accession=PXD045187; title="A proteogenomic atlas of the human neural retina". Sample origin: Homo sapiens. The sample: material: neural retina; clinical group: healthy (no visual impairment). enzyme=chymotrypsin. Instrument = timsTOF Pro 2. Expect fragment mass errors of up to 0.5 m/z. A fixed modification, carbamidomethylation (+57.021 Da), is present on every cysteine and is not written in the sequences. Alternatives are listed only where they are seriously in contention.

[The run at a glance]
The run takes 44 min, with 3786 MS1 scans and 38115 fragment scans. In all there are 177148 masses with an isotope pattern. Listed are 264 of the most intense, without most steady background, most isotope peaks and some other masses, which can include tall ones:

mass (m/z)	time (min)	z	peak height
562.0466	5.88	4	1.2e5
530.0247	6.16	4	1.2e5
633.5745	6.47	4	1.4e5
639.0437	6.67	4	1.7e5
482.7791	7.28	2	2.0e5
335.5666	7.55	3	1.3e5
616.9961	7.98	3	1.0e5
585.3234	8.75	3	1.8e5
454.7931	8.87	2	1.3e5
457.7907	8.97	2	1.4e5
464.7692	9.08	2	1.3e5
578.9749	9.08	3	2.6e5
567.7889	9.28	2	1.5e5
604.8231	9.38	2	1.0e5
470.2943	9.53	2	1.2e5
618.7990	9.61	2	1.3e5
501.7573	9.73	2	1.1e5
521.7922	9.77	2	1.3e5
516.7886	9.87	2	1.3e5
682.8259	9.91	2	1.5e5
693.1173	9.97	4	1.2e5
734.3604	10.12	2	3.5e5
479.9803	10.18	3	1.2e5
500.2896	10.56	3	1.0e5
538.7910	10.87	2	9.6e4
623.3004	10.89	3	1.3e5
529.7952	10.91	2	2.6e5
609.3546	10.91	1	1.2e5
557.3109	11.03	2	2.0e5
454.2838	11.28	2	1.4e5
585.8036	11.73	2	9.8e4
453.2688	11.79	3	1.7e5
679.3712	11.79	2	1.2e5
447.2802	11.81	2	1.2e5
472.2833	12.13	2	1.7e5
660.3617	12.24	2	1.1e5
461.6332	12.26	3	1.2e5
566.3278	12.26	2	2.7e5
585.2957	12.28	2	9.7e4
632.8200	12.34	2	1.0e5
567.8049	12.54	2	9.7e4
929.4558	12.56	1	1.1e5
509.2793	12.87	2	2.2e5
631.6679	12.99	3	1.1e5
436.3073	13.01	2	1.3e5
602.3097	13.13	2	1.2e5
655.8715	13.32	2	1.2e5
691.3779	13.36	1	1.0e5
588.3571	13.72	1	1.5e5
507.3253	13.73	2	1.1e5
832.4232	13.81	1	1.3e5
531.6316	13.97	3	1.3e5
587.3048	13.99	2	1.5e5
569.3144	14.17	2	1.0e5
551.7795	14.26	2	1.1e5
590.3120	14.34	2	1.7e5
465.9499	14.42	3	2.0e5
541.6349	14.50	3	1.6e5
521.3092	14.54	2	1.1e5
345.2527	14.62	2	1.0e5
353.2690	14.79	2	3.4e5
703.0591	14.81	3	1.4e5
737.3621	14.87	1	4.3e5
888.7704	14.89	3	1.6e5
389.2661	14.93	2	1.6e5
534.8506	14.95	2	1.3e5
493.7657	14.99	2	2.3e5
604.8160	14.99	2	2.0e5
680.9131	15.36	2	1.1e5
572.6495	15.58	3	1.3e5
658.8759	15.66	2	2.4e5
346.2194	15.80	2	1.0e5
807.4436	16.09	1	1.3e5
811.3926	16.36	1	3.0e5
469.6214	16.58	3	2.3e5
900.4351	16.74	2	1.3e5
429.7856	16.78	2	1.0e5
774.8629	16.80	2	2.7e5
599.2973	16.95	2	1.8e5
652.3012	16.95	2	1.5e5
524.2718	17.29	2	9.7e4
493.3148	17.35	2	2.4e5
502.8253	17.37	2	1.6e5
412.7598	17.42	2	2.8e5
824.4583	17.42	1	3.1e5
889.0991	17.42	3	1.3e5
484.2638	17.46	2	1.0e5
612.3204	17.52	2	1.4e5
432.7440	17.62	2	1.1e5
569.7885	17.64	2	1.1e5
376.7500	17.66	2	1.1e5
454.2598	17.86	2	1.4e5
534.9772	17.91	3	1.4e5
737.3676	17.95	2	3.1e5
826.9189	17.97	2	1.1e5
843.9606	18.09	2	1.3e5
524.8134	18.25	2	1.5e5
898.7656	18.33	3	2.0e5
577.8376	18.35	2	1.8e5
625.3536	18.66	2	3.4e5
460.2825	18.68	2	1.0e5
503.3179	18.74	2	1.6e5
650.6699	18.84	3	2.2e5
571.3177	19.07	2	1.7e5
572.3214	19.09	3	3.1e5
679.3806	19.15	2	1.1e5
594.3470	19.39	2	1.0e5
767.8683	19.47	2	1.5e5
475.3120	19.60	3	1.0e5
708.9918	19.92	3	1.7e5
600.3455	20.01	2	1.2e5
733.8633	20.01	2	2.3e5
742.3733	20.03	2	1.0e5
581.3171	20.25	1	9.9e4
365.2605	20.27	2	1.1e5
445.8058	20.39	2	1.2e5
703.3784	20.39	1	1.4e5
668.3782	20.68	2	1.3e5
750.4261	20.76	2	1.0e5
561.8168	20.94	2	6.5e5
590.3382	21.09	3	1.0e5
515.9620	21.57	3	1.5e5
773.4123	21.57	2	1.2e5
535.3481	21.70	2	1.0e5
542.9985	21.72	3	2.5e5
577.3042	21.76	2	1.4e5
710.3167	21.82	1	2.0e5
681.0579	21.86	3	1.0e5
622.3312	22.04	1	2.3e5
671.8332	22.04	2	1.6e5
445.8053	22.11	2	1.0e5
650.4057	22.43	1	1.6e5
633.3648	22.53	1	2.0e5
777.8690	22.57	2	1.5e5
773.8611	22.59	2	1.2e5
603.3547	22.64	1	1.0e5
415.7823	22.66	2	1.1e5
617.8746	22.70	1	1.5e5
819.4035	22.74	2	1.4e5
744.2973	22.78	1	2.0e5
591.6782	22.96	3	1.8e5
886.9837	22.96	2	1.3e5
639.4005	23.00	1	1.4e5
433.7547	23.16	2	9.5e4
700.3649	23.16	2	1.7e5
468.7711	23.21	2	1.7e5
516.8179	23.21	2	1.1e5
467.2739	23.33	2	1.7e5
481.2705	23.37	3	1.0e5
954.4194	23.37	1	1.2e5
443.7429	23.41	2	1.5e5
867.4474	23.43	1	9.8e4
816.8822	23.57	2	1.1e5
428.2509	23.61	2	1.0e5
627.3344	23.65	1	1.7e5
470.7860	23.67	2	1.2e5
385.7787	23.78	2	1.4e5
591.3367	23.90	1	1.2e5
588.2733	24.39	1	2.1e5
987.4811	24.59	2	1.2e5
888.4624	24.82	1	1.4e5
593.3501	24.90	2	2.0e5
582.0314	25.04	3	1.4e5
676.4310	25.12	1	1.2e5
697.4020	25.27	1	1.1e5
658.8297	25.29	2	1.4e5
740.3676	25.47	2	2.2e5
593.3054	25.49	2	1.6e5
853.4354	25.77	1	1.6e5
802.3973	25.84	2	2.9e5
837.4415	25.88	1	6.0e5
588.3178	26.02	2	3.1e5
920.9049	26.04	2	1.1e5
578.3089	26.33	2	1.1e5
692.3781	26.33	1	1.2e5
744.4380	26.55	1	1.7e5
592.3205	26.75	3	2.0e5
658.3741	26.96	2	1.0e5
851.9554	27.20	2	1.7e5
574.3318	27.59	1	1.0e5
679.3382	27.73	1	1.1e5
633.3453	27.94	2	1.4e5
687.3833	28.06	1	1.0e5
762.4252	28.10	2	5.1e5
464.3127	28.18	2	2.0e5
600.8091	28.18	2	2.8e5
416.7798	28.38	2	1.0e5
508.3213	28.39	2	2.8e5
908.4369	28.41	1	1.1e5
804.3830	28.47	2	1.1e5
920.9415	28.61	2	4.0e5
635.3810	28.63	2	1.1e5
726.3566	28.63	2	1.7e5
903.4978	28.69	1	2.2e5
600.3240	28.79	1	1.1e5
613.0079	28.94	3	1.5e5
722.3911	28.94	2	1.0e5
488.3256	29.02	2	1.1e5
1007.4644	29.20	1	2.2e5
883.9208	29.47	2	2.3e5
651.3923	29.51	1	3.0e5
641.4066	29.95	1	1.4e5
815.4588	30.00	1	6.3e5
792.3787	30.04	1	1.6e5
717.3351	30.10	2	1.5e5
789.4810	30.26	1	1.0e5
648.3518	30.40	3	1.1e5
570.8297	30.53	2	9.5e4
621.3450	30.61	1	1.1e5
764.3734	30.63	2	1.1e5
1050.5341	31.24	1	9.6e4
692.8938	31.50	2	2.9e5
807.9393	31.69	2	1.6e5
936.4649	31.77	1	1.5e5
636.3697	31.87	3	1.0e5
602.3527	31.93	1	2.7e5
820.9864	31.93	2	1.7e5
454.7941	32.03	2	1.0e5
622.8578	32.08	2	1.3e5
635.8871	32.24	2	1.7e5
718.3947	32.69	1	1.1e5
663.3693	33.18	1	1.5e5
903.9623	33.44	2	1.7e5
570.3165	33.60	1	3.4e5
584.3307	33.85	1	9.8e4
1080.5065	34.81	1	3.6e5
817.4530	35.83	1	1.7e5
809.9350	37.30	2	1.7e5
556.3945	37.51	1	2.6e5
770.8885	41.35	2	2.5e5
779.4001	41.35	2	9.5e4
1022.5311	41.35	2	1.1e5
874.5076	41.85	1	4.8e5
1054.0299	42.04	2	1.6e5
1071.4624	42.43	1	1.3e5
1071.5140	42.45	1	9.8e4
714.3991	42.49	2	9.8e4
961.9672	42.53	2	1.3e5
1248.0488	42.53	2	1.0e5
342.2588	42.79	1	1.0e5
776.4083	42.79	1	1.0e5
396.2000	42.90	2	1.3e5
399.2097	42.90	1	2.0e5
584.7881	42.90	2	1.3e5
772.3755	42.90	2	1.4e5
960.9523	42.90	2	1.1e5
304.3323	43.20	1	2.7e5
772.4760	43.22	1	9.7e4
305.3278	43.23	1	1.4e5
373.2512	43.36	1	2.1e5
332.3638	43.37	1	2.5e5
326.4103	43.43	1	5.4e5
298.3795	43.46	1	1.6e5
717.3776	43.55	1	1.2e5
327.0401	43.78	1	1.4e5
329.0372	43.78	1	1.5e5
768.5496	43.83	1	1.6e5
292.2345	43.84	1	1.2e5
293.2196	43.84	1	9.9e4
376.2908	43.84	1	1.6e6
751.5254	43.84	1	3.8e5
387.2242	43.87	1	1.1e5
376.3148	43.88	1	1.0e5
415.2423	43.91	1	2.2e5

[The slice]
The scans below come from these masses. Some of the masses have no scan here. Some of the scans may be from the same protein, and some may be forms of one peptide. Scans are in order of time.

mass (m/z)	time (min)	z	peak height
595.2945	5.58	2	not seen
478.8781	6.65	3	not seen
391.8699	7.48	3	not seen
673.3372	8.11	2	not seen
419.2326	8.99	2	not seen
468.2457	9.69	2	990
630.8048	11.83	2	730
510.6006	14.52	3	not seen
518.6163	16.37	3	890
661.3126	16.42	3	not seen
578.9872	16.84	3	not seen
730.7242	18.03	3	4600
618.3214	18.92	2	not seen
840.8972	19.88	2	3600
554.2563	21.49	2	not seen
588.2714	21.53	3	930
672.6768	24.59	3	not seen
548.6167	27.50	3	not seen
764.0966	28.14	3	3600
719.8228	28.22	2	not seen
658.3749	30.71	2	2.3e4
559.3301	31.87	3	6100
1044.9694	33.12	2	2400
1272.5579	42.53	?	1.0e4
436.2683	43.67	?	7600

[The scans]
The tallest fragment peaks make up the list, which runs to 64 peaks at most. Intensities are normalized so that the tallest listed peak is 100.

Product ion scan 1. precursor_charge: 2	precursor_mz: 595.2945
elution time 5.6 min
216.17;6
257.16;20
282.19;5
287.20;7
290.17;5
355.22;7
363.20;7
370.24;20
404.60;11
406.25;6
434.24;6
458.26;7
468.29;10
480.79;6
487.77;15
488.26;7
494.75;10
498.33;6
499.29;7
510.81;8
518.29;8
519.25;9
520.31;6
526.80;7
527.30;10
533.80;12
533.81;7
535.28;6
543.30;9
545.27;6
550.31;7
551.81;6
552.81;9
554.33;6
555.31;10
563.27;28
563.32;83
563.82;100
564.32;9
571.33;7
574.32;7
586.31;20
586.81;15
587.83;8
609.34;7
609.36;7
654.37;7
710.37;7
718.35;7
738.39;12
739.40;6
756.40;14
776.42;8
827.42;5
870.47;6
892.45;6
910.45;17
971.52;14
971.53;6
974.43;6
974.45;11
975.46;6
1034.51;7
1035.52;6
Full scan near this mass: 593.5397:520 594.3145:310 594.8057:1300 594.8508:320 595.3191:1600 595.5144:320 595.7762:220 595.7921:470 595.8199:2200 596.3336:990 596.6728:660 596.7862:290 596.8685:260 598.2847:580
Assignments:
* 563.32 = b5
* 370.24 = y3
* 257.16 = y2
* 586.31 = precursor-H2O++
* 487.77 = y8++
* 756.40 = y6
* 738.39 = y6-H2O
* 974.45 = y8
* 1034.51 = b9
* 363.20 = b3
* 609.36 = y5-H2O
* 545.27 = b5-H2O
* 216.17 = b2
* 975.46 = y8 13C
* 535.28 = a5
* 406.25 = a4
* 434.24 = b4
* 551.81 = y9++
* 498.33 = y4
* 1035.52 = b9 13C
* 827.42 = y7
Leading candidate: SKM(ox)AEEKLTH - secure

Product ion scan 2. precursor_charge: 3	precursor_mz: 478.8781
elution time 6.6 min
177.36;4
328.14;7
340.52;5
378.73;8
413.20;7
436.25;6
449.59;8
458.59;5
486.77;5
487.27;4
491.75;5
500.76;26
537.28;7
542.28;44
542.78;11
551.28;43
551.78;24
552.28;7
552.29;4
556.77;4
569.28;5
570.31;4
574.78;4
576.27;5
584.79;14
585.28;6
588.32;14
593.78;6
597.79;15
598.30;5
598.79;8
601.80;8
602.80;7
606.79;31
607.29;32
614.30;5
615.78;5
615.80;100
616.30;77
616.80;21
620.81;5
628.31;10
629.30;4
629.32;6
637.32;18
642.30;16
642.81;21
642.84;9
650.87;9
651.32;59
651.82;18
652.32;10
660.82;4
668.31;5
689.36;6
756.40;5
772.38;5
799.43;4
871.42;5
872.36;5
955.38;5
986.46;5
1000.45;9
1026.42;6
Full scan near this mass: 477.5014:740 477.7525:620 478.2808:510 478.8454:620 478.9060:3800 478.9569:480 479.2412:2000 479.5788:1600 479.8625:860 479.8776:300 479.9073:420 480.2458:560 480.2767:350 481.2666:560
Assignments:
* 615.80 = b11++
* 651.32 = b12++
* 542.28 = b10-H2O++
* 551.28 = b10++
* 606.79 = b11-H2O++
* 500.76 = b9++
* 642.30 = b12-H2O++
* 588.32 = b5
* 1000.45 = b9
* 378.73 = b7++
* 436.25 = b8++
* 871.42 = b8
* 756.40 = b7
Leading candidate: KESKDPADETEAD - secure

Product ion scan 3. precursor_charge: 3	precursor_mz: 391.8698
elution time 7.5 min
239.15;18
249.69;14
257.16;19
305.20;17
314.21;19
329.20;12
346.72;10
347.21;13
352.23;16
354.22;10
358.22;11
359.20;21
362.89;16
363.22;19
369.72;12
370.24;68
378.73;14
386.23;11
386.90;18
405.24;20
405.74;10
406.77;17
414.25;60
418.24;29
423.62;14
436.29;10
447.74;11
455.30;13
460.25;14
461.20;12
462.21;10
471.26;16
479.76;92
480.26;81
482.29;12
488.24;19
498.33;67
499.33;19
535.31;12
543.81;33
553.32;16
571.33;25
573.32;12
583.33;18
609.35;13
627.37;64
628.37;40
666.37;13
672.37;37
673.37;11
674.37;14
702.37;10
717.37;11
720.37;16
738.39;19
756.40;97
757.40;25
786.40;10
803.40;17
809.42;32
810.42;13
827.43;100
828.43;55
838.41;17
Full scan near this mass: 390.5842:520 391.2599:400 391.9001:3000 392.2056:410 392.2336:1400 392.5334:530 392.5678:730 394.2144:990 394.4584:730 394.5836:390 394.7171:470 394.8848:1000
Against scan 1, the neutral mass is about 15.99 Da lighter. Recurring here: scan 1's y2, y3, y4, y6 and y7. Moved by the same mass, divided by the ion's charge: that scan's b3 to 347.21, b4 to 418.24, y8++ to 479.76, y9++ to 543.81.
Assignments:
* 827.43 = y7
* 756.40 = y6
* 479.76 = y8++
* 370.24 = y3
* 498.33 = y4
* 627.37 = y5
* 414.25 = y7++
* 828.43 = y7 13C
* 543.81 = y9++
* 418.24 = b4
* 757.40 = y6 13C
* 499.33 = y4 13C
* 314.21 = y5++
* 257.16 = y2
* 239.15 = y2-H2O
* 352.23 = y3-H2O
* 378.73 = y6++
* 347.21 = b3
* 329.20 = b3-H2O
* 786.40 = b7-H2O
Leading candidate: SKMAEEKLTH - secure

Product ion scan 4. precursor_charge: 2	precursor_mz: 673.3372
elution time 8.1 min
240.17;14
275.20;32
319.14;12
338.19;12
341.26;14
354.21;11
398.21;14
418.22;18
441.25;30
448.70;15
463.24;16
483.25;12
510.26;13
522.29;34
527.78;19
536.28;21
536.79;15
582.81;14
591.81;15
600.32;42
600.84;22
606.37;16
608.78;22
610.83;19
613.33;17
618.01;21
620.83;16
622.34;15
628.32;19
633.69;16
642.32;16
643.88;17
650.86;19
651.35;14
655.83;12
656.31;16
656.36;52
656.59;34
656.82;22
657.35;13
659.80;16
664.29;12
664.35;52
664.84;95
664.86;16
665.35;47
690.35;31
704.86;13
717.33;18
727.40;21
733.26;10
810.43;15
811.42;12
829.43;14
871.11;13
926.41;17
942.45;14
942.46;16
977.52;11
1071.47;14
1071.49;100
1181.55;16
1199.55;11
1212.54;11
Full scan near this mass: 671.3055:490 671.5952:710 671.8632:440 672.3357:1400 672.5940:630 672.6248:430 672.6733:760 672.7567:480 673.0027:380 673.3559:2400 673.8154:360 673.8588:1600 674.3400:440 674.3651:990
Assignments:
* 1071.49 = b10
* 656.36 = b6
* 664.35 = precursor-H2O++
* 600.32 = b11++
* 275.20 = y2
* 690.35 = y6
* 727.40 = b7
* 628.32 = a6
* 942.46 = b9
* 1181.55 = b11-H2O
* 810.43 = b8-H2O
* 341.26 = b3
* 1199.55 = b11
Leading candidate: RLAAEDATNEKQ - secure

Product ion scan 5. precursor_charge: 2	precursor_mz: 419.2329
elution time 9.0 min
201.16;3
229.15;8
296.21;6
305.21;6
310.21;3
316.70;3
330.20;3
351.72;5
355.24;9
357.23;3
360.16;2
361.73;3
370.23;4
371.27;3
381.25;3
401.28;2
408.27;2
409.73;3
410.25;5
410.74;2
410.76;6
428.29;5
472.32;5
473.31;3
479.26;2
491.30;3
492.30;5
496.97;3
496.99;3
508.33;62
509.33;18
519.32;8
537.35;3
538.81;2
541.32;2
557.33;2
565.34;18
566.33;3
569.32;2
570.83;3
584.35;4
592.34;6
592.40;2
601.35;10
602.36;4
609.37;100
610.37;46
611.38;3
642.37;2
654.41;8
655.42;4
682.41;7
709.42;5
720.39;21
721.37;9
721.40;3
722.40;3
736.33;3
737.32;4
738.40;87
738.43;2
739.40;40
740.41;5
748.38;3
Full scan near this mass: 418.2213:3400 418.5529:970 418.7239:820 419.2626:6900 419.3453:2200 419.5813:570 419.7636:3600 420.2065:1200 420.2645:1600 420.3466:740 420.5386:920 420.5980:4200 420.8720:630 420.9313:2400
Assignments:
* 609.37 = y5
* 738.40 = y6
* 508.33 = y4
* 610.37 = y5 13C
* 720.39 = y6-H2O
* 509.33 = y4 13C
* 565.34 = b5-H2O
* 229.15 = b2
* 682.41 = b6
* 592.34 = y5-NH3
* 330.20 = b3
* 491.30 = y4-NH3
* 201.16 = a2
Leading candidate: VETPRVH - secure

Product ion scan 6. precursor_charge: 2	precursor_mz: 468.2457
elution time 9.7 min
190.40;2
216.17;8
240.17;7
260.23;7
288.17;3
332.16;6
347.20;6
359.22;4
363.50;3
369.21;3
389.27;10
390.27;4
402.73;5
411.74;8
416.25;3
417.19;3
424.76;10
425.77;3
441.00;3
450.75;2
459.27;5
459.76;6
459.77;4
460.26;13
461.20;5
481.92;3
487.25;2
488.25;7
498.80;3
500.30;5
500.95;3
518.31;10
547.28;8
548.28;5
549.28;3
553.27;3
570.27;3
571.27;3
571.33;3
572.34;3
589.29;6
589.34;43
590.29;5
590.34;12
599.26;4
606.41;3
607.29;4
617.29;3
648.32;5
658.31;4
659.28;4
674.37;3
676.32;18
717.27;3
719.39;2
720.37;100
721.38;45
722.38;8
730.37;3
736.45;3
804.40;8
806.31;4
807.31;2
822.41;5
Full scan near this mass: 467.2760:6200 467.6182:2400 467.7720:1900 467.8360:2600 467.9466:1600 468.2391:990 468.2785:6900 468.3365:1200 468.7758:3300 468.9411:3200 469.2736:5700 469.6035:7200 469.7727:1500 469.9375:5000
Relative to scan 3, this peptide measures about 238.11 Da lighter. Shared peaks include scan 3's b3. Shifted by that mass, divided by the ion's charge: scan 3's y4 to 260.23 (y2 here), y5 to 389.27 (y3 here), y6 to 518.31 (y4 here), y7 to 589.34 (y5 here), y9++ to 424.76 (y7++ here).
Assignments:
* 720.37 = y6
* 721.38 = y6 13C
* 589.34 = y5
* 676.32 = b6
* 424.76 = y7++
* 518.31 = y4
* 389.27 = y3
* 547.28 = b5
* 216.17 = b2
* 804.40 = b7
* 260.23 = y2
* 347.20 = b3
* 500.30 = y4-H2O
* 590.29 = y5 13C
* 658.31 = b6-H2O
* 571.33 = y5-H2O
Leading candidate: SKMAEEKL - secure

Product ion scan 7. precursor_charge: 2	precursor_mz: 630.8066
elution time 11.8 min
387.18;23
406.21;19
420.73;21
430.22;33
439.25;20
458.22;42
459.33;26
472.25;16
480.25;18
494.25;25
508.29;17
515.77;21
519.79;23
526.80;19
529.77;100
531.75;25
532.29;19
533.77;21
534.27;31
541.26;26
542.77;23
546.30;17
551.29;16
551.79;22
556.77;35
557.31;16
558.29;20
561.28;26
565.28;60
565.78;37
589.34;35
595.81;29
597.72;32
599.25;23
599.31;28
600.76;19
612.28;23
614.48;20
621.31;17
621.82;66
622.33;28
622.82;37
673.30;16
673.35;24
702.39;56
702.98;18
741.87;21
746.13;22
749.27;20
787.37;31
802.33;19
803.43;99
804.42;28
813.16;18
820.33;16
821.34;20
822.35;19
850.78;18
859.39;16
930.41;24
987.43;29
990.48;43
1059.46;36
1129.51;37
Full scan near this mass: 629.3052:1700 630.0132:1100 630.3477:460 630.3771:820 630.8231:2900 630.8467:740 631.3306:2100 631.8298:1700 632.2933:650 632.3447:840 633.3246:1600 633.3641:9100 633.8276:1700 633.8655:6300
Assignments:
* 529.77 = b10++
* 803.43 = y7
* 621.82 = precursor-H2O++
* 565.28 = b11++
* 702.39 = y6
* 458.22 = b5
* 1129.51 = b11
* 430.22 = a5
* 804.42 = y7 13C
* 541.26 = b6-H2O
* 459.33 = y4
* 673.35 = b7
* 930.41 = b9
* 387.18 = b4
* 802.33 = b8
Leading candidate: AAEDATNEKQAL - secure

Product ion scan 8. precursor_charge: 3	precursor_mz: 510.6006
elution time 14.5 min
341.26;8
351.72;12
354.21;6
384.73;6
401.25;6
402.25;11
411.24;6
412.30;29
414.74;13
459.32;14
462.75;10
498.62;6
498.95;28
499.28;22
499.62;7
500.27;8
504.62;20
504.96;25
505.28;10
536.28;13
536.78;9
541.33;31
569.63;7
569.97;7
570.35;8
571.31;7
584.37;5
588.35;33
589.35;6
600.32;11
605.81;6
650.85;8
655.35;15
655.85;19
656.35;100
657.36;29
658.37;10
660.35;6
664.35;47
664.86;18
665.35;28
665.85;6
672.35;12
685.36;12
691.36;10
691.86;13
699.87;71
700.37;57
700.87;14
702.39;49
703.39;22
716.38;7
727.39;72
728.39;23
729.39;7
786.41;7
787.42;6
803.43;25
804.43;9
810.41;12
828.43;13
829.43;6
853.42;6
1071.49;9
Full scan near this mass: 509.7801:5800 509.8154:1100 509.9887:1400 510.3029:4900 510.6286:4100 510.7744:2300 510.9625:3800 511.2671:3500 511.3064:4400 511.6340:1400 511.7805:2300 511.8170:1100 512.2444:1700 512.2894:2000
Relative to scan 4, the neutral mass is about 184.12 Da heavier. Shared peaks include scan 4's b3, b6, b7, b10 and b11++. Moved by the same mass: that scan's y2 to 459.32 (y4 here).
Assignments:
* 656.35 = b6
* 727.39 = b7
* 699.87 = b13++
* 702.39 = y6
* 664.35 = b12++
* 588.35 = y5
* 541.33 = b5
* 412.30 = b4
* 657.36 = b6 13C
* 803.43 = y7
* 504.96 = precursor-H2O+++
* 728.39 = b7 13C
* 703.39 = y6 13C
* 655.35 = b12-H2O++
* 459.32 = y4
* 828.43 = b8
* 414.74 = b8++
* 536.28 = b10++
* 685.36 = y6-NH3
* 810.41 = b8-H2O
* 351.72 = y6++
* 402.25 = y7++
* 600.32 = b11++
* 462.75 = b9-H2O++
* 804.43 = y7 13C
* 1071.49 = b10
* 341.26 = b3
* 570.35 = y5-H2O
* 786.41 = y7-NH3
* 829.43 = b8 13C
* 589.35 = y5 13C
Leading candidate: RLAAEDATNEKQAL - secure

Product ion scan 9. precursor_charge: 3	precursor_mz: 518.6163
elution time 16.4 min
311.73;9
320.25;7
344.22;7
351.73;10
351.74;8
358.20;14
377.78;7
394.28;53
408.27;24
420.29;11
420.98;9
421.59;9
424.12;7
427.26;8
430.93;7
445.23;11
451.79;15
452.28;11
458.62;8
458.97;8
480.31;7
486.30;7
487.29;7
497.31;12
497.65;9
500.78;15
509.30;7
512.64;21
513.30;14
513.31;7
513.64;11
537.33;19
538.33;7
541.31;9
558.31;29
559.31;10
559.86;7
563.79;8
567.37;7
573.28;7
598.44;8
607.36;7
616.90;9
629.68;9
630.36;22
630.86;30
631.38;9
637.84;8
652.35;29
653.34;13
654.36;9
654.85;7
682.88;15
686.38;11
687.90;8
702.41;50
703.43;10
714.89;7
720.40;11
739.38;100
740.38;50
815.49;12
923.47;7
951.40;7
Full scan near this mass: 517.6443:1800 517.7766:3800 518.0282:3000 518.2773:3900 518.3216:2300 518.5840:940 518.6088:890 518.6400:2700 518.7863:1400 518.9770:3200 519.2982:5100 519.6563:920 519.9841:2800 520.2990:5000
Assignments:
* 739.38 = y7
* 740.38 = y7 13C
* 702.41 = b6
* 652.35 = y6
* 408.27 = b7++
* 630.36 = b12++
* 512.64 = precursor-H2O+++
* 537.33 = y5
* 451.79 = b8++
* 653.34 = y6 13C
* 815.49 = b7
* 351.73 = b6++
* 703.43 = b6 13C
* 923.47 = y9
* 480.31 = y4
* 509.30 = b9++
* 538.33 = y5 13C
Leading candidate: KKNIM(ox)ALSDGGKLY - secure

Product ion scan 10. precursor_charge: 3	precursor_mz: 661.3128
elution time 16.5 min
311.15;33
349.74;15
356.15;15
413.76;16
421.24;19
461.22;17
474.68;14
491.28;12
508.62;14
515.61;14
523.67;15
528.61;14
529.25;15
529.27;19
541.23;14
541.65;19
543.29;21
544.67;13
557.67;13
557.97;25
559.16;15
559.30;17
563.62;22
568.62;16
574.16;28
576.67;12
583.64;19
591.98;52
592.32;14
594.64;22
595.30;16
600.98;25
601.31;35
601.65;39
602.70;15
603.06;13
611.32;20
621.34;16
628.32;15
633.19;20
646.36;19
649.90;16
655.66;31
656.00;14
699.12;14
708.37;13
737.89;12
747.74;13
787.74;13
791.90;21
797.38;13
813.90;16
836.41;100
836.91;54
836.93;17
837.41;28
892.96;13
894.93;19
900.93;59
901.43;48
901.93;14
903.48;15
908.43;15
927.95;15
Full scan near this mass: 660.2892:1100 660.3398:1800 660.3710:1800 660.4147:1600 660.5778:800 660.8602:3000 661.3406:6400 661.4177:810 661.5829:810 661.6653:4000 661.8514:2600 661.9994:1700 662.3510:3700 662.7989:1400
Assignments: no assignments
Leading candidate: no peptide assigned

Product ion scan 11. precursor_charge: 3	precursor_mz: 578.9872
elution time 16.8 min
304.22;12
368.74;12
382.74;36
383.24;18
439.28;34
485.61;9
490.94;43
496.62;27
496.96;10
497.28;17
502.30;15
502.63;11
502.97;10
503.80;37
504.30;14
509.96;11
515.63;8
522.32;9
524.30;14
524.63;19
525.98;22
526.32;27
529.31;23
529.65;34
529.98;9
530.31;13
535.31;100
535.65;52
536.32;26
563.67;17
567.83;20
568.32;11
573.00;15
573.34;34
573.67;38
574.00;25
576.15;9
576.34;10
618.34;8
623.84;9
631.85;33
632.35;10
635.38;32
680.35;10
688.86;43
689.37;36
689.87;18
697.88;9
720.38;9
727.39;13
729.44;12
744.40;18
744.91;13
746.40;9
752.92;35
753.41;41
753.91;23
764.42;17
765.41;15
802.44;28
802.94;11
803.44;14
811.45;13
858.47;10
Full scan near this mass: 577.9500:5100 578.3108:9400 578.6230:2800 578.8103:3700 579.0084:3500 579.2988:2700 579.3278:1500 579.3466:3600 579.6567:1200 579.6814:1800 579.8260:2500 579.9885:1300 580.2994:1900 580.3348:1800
Assignments:
* 688.86 = b11++
* 503.80 = b8++
* 382.74 = b6++
* 752.92 = b12++
* 573.34 = precursor-H2O+++
* 439.28 = b7++
* 631.85 = b10++
* 635.38 = b5
* 802.44 = b13++ or y13-H2O++
* 567.83 = b9++
* 764.42 = b6
* 811.45 = y13++
* 729.44 = y6
* 858.47 = y7
Leading candidate: IERVHELEQQNKVL - secure

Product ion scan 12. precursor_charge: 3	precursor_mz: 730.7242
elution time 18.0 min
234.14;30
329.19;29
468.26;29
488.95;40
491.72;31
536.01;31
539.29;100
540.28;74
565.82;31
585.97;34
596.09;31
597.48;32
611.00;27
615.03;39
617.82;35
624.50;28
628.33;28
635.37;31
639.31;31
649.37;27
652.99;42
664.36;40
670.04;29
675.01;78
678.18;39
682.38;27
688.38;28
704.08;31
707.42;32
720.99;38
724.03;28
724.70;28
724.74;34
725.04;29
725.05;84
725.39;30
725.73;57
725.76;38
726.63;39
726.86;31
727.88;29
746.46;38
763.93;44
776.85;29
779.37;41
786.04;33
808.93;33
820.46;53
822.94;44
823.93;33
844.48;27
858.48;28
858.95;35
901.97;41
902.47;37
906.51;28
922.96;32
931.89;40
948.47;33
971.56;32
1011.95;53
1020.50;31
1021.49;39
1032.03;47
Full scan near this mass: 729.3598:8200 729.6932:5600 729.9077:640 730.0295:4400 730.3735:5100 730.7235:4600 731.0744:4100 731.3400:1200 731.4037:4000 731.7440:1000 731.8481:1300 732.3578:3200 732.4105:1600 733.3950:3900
Assignments:
* 725.05 = precursor-H2O+++
* 820.46 = b14++
* 1032.03 = y17++
* 763.93 = b13++
* 779.37 = y6
* 664.36 = y5
* 931.89 = y15++
* 585.97 = b10++
* 971.56 = b8
* 1020.50 = y8
* 468.26 = b4-NH3
* 329.19 = b3
* 688.38 = y17+++
* 844.48 = y14-H2O++
Leading candidate: KSIRTQEKAQLQDLNDRF - probable

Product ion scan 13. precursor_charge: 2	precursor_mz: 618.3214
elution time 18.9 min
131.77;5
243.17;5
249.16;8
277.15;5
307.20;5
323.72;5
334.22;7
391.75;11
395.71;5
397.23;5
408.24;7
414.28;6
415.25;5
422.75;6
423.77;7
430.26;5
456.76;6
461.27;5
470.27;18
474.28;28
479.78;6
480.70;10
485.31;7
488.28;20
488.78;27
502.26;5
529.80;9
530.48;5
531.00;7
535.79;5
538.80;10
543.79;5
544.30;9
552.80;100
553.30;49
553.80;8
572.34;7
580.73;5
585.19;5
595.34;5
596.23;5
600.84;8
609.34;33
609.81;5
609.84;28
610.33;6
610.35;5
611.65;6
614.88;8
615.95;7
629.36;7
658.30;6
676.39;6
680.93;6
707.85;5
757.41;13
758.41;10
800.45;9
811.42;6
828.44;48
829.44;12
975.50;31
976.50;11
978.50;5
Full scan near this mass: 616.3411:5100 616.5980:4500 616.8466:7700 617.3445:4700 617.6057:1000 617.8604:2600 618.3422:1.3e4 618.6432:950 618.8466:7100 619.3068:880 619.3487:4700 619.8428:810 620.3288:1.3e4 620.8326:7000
Assignments:
* 552.80 = b10++
* 828.44 = b8
* 609.34 = precursor-H2O++
* 975.50 = b9
* 488.28 = b9++
* 757.41 = b7
* 829.44 = b8 13C
* 976.50 = b9 13C
* 800.45 = a8
* 629.36 = b6
* 485.31 = b4
* 572.34 = b5
* 408.24 = y3
* 811.42 = b8-NH3
* 414.28 = b3
* 461.27 = y4-H2O
* 243.17 = y2-H2O
* 978.50 = y9
* 397.23 = b3-NH3
Leading candidate: EKRASGQAFEL - secure

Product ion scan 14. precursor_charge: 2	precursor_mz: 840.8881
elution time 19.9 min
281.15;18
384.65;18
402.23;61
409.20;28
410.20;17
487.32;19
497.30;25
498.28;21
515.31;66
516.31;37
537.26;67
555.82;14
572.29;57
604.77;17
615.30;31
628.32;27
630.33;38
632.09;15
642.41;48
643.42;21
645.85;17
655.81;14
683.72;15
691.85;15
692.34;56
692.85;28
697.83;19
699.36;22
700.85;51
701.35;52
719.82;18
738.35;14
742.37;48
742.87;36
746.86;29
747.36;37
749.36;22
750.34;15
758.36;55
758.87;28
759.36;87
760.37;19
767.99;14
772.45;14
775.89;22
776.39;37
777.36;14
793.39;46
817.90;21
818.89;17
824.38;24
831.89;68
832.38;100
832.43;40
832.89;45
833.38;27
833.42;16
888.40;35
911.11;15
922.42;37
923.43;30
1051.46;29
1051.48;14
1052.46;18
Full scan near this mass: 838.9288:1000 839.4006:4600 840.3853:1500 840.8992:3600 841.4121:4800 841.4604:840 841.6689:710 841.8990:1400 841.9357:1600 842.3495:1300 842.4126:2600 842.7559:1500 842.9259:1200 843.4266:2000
Assignments:
* 759.36 = b7
* 831.89 = precursor-H2O++
* 537.26 = y4
* 515.31 = b5
* 402.23 = b4
* 758.36 = b13++
* 700.85 = b12++
* 793.39 = y6
* 630.33 = b6
* 922.42 = y7
* 888.40 = b8
* 746.86 = y12++
* 1051.46 = y8
* 409.20 = y3
* 497.30 = b5-H2O
* 760.37 = b7 13C
* 487.32 = a5
* 281.15 = y2
Leading candidate: STVNLDEEKQQQDF - secure

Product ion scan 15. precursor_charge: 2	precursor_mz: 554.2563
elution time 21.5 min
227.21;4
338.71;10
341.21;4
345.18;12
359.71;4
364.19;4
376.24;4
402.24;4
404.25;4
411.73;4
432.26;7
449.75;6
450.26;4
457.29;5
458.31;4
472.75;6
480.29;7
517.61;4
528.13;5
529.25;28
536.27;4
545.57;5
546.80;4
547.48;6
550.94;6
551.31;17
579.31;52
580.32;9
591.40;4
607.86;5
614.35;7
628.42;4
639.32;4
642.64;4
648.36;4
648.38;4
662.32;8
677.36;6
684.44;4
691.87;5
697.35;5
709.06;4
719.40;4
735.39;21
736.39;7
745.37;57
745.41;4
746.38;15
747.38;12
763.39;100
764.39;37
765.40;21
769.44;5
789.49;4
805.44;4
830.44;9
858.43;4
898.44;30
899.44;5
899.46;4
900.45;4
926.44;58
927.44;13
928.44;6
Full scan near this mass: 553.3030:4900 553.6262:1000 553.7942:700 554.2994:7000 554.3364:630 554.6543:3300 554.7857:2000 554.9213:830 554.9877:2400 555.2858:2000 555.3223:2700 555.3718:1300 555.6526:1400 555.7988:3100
Assignments:
* 763.39 = y6
* 926.44 = b8
* 745.37 = b7-H2O
* 579.31 = b5
* 764.39 = y6 13C
* 898.44 = a8
* 529.25 = y4
* 735.39 = a7
* 551.31 = a5
* 927.44 = b8 13C
* 345.18 = y2 or b3
* 338.71 = b6++
* 580.32 = b5 13C
* 648.38 = a6
* 404.25 = a4
Leading candidate: STRSFPSYY - probable; RTEAAFSYY - outside chance
More than one peptide fits the precursor and some of the fragments.

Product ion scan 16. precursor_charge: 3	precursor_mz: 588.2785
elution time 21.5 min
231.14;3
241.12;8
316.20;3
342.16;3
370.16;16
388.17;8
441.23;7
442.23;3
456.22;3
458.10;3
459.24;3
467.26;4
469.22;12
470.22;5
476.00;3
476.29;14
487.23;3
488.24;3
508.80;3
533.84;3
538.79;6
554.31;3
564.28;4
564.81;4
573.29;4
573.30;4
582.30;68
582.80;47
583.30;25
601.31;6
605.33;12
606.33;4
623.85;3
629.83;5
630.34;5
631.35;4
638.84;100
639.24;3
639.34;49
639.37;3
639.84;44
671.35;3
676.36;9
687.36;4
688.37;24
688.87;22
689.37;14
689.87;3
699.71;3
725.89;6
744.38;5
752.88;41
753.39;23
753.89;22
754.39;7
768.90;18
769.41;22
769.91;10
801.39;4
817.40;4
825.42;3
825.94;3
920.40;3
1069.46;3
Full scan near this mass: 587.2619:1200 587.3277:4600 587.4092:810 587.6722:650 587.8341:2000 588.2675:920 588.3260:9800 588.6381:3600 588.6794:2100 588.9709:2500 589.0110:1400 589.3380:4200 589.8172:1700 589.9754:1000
Assignments:
* 638.84 = y11++
* 752.88 = y13++
* 688.37 = y12++
* 370.16 = b3-H2O
* 476.29 = y4
* 605.33 = y5
* 469.22 = b4-H2O
* 676.36 = y6
* 388.17 = b3
* 241.12 = b2-H2O
* 470.22 = b4-H2O 13C
* 606.33 = y5 13C
* 817.40 = y14++
* 687.36 = b6
* 920.40 = y8
* 487.23 = b4
* 231.14 = a2
Leading candidate: EEEVLSREDAEGRLM - secure

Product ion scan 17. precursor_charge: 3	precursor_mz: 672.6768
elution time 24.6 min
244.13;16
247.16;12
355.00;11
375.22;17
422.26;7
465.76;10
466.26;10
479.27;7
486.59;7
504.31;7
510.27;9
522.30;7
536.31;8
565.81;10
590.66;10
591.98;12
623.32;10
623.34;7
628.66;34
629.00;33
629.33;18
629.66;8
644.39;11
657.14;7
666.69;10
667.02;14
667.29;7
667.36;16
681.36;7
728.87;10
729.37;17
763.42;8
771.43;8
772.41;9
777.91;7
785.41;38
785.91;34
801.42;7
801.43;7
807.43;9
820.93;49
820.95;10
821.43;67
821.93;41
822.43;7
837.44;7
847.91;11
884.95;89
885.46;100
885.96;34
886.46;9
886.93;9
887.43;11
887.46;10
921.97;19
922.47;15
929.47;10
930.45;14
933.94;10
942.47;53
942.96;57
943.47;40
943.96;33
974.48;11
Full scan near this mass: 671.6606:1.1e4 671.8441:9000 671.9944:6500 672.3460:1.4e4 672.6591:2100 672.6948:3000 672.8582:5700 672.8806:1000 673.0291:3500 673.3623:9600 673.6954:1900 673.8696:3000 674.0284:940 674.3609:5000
Assignments:
* 885.46 = y8
* 942.96 = b18++
* 942.47 = y9
* 629.33 = y6
* 667.02 = precursor-H2O+++
* 933.94 = b18-H2O++
* 771.43 = b7
* 801.43 = y15++
Leading candidate: DLDARVTDSTGQQVVGELL - secure

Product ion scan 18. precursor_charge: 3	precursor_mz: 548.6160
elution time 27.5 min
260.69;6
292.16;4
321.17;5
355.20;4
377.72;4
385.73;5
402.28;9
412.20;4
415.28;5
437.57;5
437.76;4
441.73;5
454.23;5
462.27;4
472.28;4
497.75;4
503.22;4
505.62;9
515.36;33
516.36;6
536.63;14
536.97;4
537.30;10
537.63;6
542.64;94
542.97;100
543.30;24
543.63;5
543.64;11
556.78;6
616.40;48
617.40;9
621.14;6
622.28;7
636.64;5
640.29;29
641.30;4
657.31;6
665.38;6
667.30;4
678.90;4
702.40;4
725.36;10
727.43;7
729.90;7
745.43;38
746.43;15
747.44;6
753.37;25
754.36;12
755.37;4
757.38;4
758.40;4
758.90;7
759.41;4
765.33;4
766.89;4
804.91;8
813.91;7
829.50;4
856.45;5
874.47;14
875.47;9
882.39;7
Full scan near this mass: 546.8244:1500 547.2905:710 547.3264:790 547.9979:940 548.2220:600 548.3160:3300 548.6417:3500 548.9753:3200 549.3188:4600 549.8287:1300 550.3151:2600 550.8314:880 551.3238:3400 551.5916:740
Assignments:
* 542.97 = precursor-H2O+++
* 616.40 = y5
* 745.43 = y6
* 515.36 = y4
* 640.29 = b6-NH3
* 753.37 = b7-NH3
* 746.43 = y6 13C
* 874.47 = y7
* 754.36 = b7-NH3 13C
* 617.40 = y5 13C
* 402.28 = y3
* 875.47 = y7 13C
* 729.90 = y12++
* 727.43 = y6-H2O
* 657.31 = b6
* 665.38 = y11++
* 516.36 = y4 13C
* 385.73 = b7++
* 454.23 = b4-NH3
* 641.30 = b6-NH3 13C
* 437.76 = y7++
Leading candidate: QGEREGLEETLRNL - secure

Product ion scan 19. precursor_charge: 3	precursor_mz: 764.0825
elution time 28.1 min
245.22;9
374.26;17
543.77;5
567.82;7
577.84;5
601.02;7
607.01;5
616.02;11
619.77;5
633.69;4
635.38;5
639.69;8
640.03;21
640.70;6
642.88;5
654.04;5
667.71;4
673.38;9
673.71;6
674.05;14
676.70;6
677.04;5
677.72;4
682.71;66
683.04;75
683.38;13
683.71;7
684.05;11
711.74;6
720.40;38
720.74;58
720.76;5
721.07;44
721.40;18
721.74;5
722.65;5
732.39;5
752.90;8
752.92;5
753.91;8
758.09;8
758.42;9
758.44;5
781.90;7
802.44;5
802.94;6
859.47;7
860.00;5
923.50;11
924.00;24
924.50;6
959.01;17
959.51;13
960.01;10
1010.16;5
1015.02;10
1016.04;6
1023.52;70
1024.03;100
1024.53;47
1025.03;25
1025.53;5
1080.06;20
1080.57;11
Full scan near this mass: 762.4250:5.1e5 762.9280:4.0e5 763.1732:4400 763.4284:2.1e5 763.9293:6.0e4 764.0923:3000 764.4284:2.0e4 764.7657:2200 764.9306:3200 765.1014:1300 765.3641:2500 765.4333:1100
Compared with scan 11, this peptide measures about 555.29 Da heavier. The peaks in common include that scan's b5, b9++ and b12++.
Assignments:
* 1024.03 = b17++
* 683.04 = b17+++
* 720.74 = b18+++
* 640.03 = b16+++
* 1080.06 = b18++ or y18-H2O++
* 959.01 = b16++
* 374.26 = y3
* 923.50 = b15++
* 616.02 = b15+++
* 1015.02 = b17-NH3++ or b17-H2O++
* 245.22 = y2
* 758.42 = precursor-H2O+++
* 752.90 = b12++
* 567.82 = b9++
* 802.44 = b13++
* 635.38 = b5
* 642.88 = y11++
Leading candidate: IERVHELEQQNKVLEAELL - secure

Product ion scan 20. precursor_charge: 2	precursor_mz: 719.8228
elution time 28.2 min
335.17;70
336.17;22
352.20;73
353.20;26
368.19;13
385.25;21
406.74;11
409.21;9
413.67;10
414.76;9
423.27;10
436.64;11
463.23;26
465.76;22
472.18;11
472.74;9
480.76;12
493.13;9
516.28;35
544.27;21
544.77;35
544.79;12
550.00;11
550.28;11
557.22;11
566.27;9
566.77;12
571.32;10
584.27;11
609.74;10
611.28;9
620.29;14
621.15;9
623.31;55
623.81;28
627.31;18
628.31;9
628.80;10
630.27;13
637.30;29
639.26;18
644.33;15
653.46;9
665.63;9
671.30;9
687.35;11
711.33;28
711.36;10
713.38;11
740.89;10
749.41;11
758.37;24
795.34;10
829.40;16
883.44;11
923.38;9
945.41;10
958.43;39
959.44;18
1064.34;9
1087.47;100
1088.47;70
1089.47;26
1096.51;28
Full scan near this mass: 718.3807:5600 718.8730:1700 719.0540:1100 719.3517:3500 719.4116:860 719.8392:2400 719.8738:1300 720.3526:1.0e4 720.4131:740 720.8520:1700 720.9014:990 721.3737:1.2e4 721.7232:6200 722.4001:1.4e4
Assignments:
* 1087.47 = b10
* 352.20 = y2
* 1088.47 = b10 13C
* 335.17 = y2-NH3
* 958.43 = b9
* 516.28 = b5
* 463.23 = y3-H2O
* 758.37 = b7
* 385.25 = b4
* 959.44 = b9 13C
* 627.31 = b6-NH3
* 829.40 = b8
* 644.33 = b6
* 368.19 = b4-NH3
* 795.34 = y6
* 923.38 = y7
* 628.31 = b6-NH3 13C
Leading candidate: AAKNMQNAEEWF - secure

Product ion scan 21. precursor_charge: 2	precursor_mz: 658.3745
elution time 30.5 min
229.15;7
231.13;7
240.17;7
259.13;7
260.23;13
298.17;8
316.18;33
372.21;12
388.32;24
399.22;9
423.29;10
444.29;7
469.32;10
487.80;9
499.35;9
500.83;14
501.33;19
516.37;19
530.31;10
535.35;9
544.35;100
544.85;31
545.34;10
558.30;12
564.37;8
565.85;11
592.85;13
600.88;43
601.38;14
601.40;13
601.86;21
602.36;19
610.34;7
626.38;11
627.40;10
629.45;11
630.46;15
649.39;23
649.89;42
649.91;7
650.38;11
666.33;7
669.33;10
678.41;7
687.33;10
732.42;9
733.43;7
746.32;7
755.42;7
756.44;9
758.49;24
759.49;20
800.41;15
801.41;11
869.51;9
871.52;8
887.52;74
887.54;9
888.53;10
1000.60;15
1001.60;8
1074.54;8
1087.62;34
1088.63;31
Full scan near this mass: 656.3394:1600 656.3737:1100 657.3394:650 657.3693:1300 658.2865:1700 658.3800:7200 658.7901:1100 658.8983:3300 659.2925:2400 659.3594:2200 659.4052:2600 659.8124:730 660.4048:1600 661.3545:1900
Assignments:
* 544.35 = y9++
* 887.52 = y7
* 600.88 = y10++
* 1087.62 = y9
* 316.18 = b3
* 758.49 = y6
* 388.32 = y3
* 649.39 = precursor-H2O++
* 516.37 = y4
* 1000.60 = y8
* 800.41 = b7
* 500.83 = y8++
* 260.23 = y2
* 558.30 = b5
* 629.45 = y5
* 687.33 = b6
* 530.31 = a5
* 669.33 = b6-H2O
* 499.35 = y4-NH3
* 869.51 = y7-H2O
* 298.17 = b3-H2O
* 1001.60 = y8 13C
* 229.15 = b2
* 444.29 = y7++
Leading candidate: DLSLEEIQKKL - secure

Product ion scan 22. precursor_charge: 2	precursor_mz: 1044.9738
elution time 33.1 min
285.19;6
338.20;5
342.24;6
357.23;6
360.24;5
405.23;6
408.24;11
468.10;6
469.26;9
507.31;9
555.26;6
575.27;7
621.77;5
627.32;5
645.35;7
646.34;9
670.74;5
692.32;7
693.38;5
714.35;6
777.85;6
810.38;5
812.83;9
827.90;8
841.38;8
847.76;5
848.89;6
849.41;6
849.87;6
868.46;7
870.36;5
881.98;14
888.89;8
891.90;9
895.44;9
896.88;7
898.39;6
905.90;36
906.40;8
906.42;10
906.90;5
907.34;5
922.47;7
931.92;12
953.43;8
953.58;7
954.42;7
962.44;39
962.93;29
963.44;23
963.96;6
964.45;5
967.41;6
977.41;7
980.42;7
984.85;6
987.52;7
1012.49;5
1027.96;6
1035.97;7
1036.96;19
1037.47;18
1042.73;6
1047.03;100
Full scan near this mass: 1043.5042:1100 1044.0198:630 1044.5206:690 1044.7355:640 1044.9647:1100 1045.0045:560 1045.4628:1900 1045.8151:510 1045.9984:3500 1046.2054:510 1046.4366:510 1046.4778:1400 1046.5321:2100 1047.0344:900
Assignments:
* 962.44 = b19++
* 905.90 = b18++
* 1036.96 = precursor-NH3++
* 408.24 = y3
* 469.26 = b5-H2O
* 507.31 = y4
* 841.38 = b17++
* 645.35 = b7
* 714.35 = b8-H2O
* 627.32 = b7-H2O
Leading candidate: LNSTAGTSGGAYDHSYVELF - probable

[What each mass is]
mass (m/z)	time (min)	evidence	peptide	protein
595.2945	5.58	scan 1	SKM(ox)AEEKLTH	STMN1
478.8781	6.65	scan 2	KESKDPADETEAD	STMN1
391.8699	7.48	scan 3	SKMAEEKLTH	STMN1
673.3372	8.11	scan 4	RLAAEDATNEKQ	NEFL
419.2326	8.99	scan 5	VETPRVH	NEFL
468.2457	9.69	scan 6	SKMAEEKL	STMN1 (or a close relative)
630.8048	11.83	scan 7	AAEDATNEKQAL	NEFL
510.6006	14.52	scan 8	RLAAEDATNEKQAL	NEFL
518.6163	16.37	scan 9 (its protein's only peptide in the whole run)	KKNIM(ox)ALSDGGKLY	CALB1 (rests on one peptide)
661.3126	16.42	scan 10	unlabelled	-
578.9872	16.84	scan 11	IERVHELEQQNKVL	NEFL
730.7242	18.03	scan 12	KSIRTQEKAQLQDLNDRF	NEFL
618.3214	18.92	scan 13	EKRASGQAFEL	STMN1
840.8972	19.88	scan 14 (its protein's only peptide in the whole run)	STVNLDEEKQQQDF	SART1 (rests on one peptide)
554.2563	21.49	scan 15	STRSFPSYY	NEFL
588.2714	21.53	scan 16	EEEVLSREDAEGRLM	NEFL
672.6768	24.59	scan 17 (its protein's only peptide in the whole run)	DLDARVTDSTGQQVVGELL	WDR35 (rests on one peptide)
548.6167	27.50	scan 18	QGEREGLEETLRNL	NEFL
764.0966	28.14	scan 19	IERVHELEQQNKVLEAELL	NEFL
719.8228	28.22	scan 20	AAKNMQNAEEWF	NEFL
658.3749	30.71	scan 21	DLSLEEIQKKL	STMN1 (or a close relative)
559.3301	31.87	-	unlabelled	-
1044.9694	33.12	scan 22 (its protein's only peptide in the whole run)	LNSTAGTSGGAYDHSYVELF	HNRNPH2 (rests on one peptide)
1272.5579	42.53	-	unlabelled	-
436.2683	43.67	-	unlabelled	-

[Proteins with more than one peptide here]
- Scans 1, 2, 3, 6, 13 and 21: 5 peptides of Stathmin (STMN1, P16949). These scans cover residues 12-22, 44-54, 94-103 and 137-149 of its 149 residues. 2 of the peptides could also come from a close relative.
- Scans 4, 5, 7, 8, 11, 12, 15, 16, 18, 19 and 20: 11 peptides of Neurofilament light polypeptide (NEFL, P07196). These scans cover residues 19-25, 84-101, 105-123, 147-174, 179-193, 269-280 and 435-443 of its 543 residues.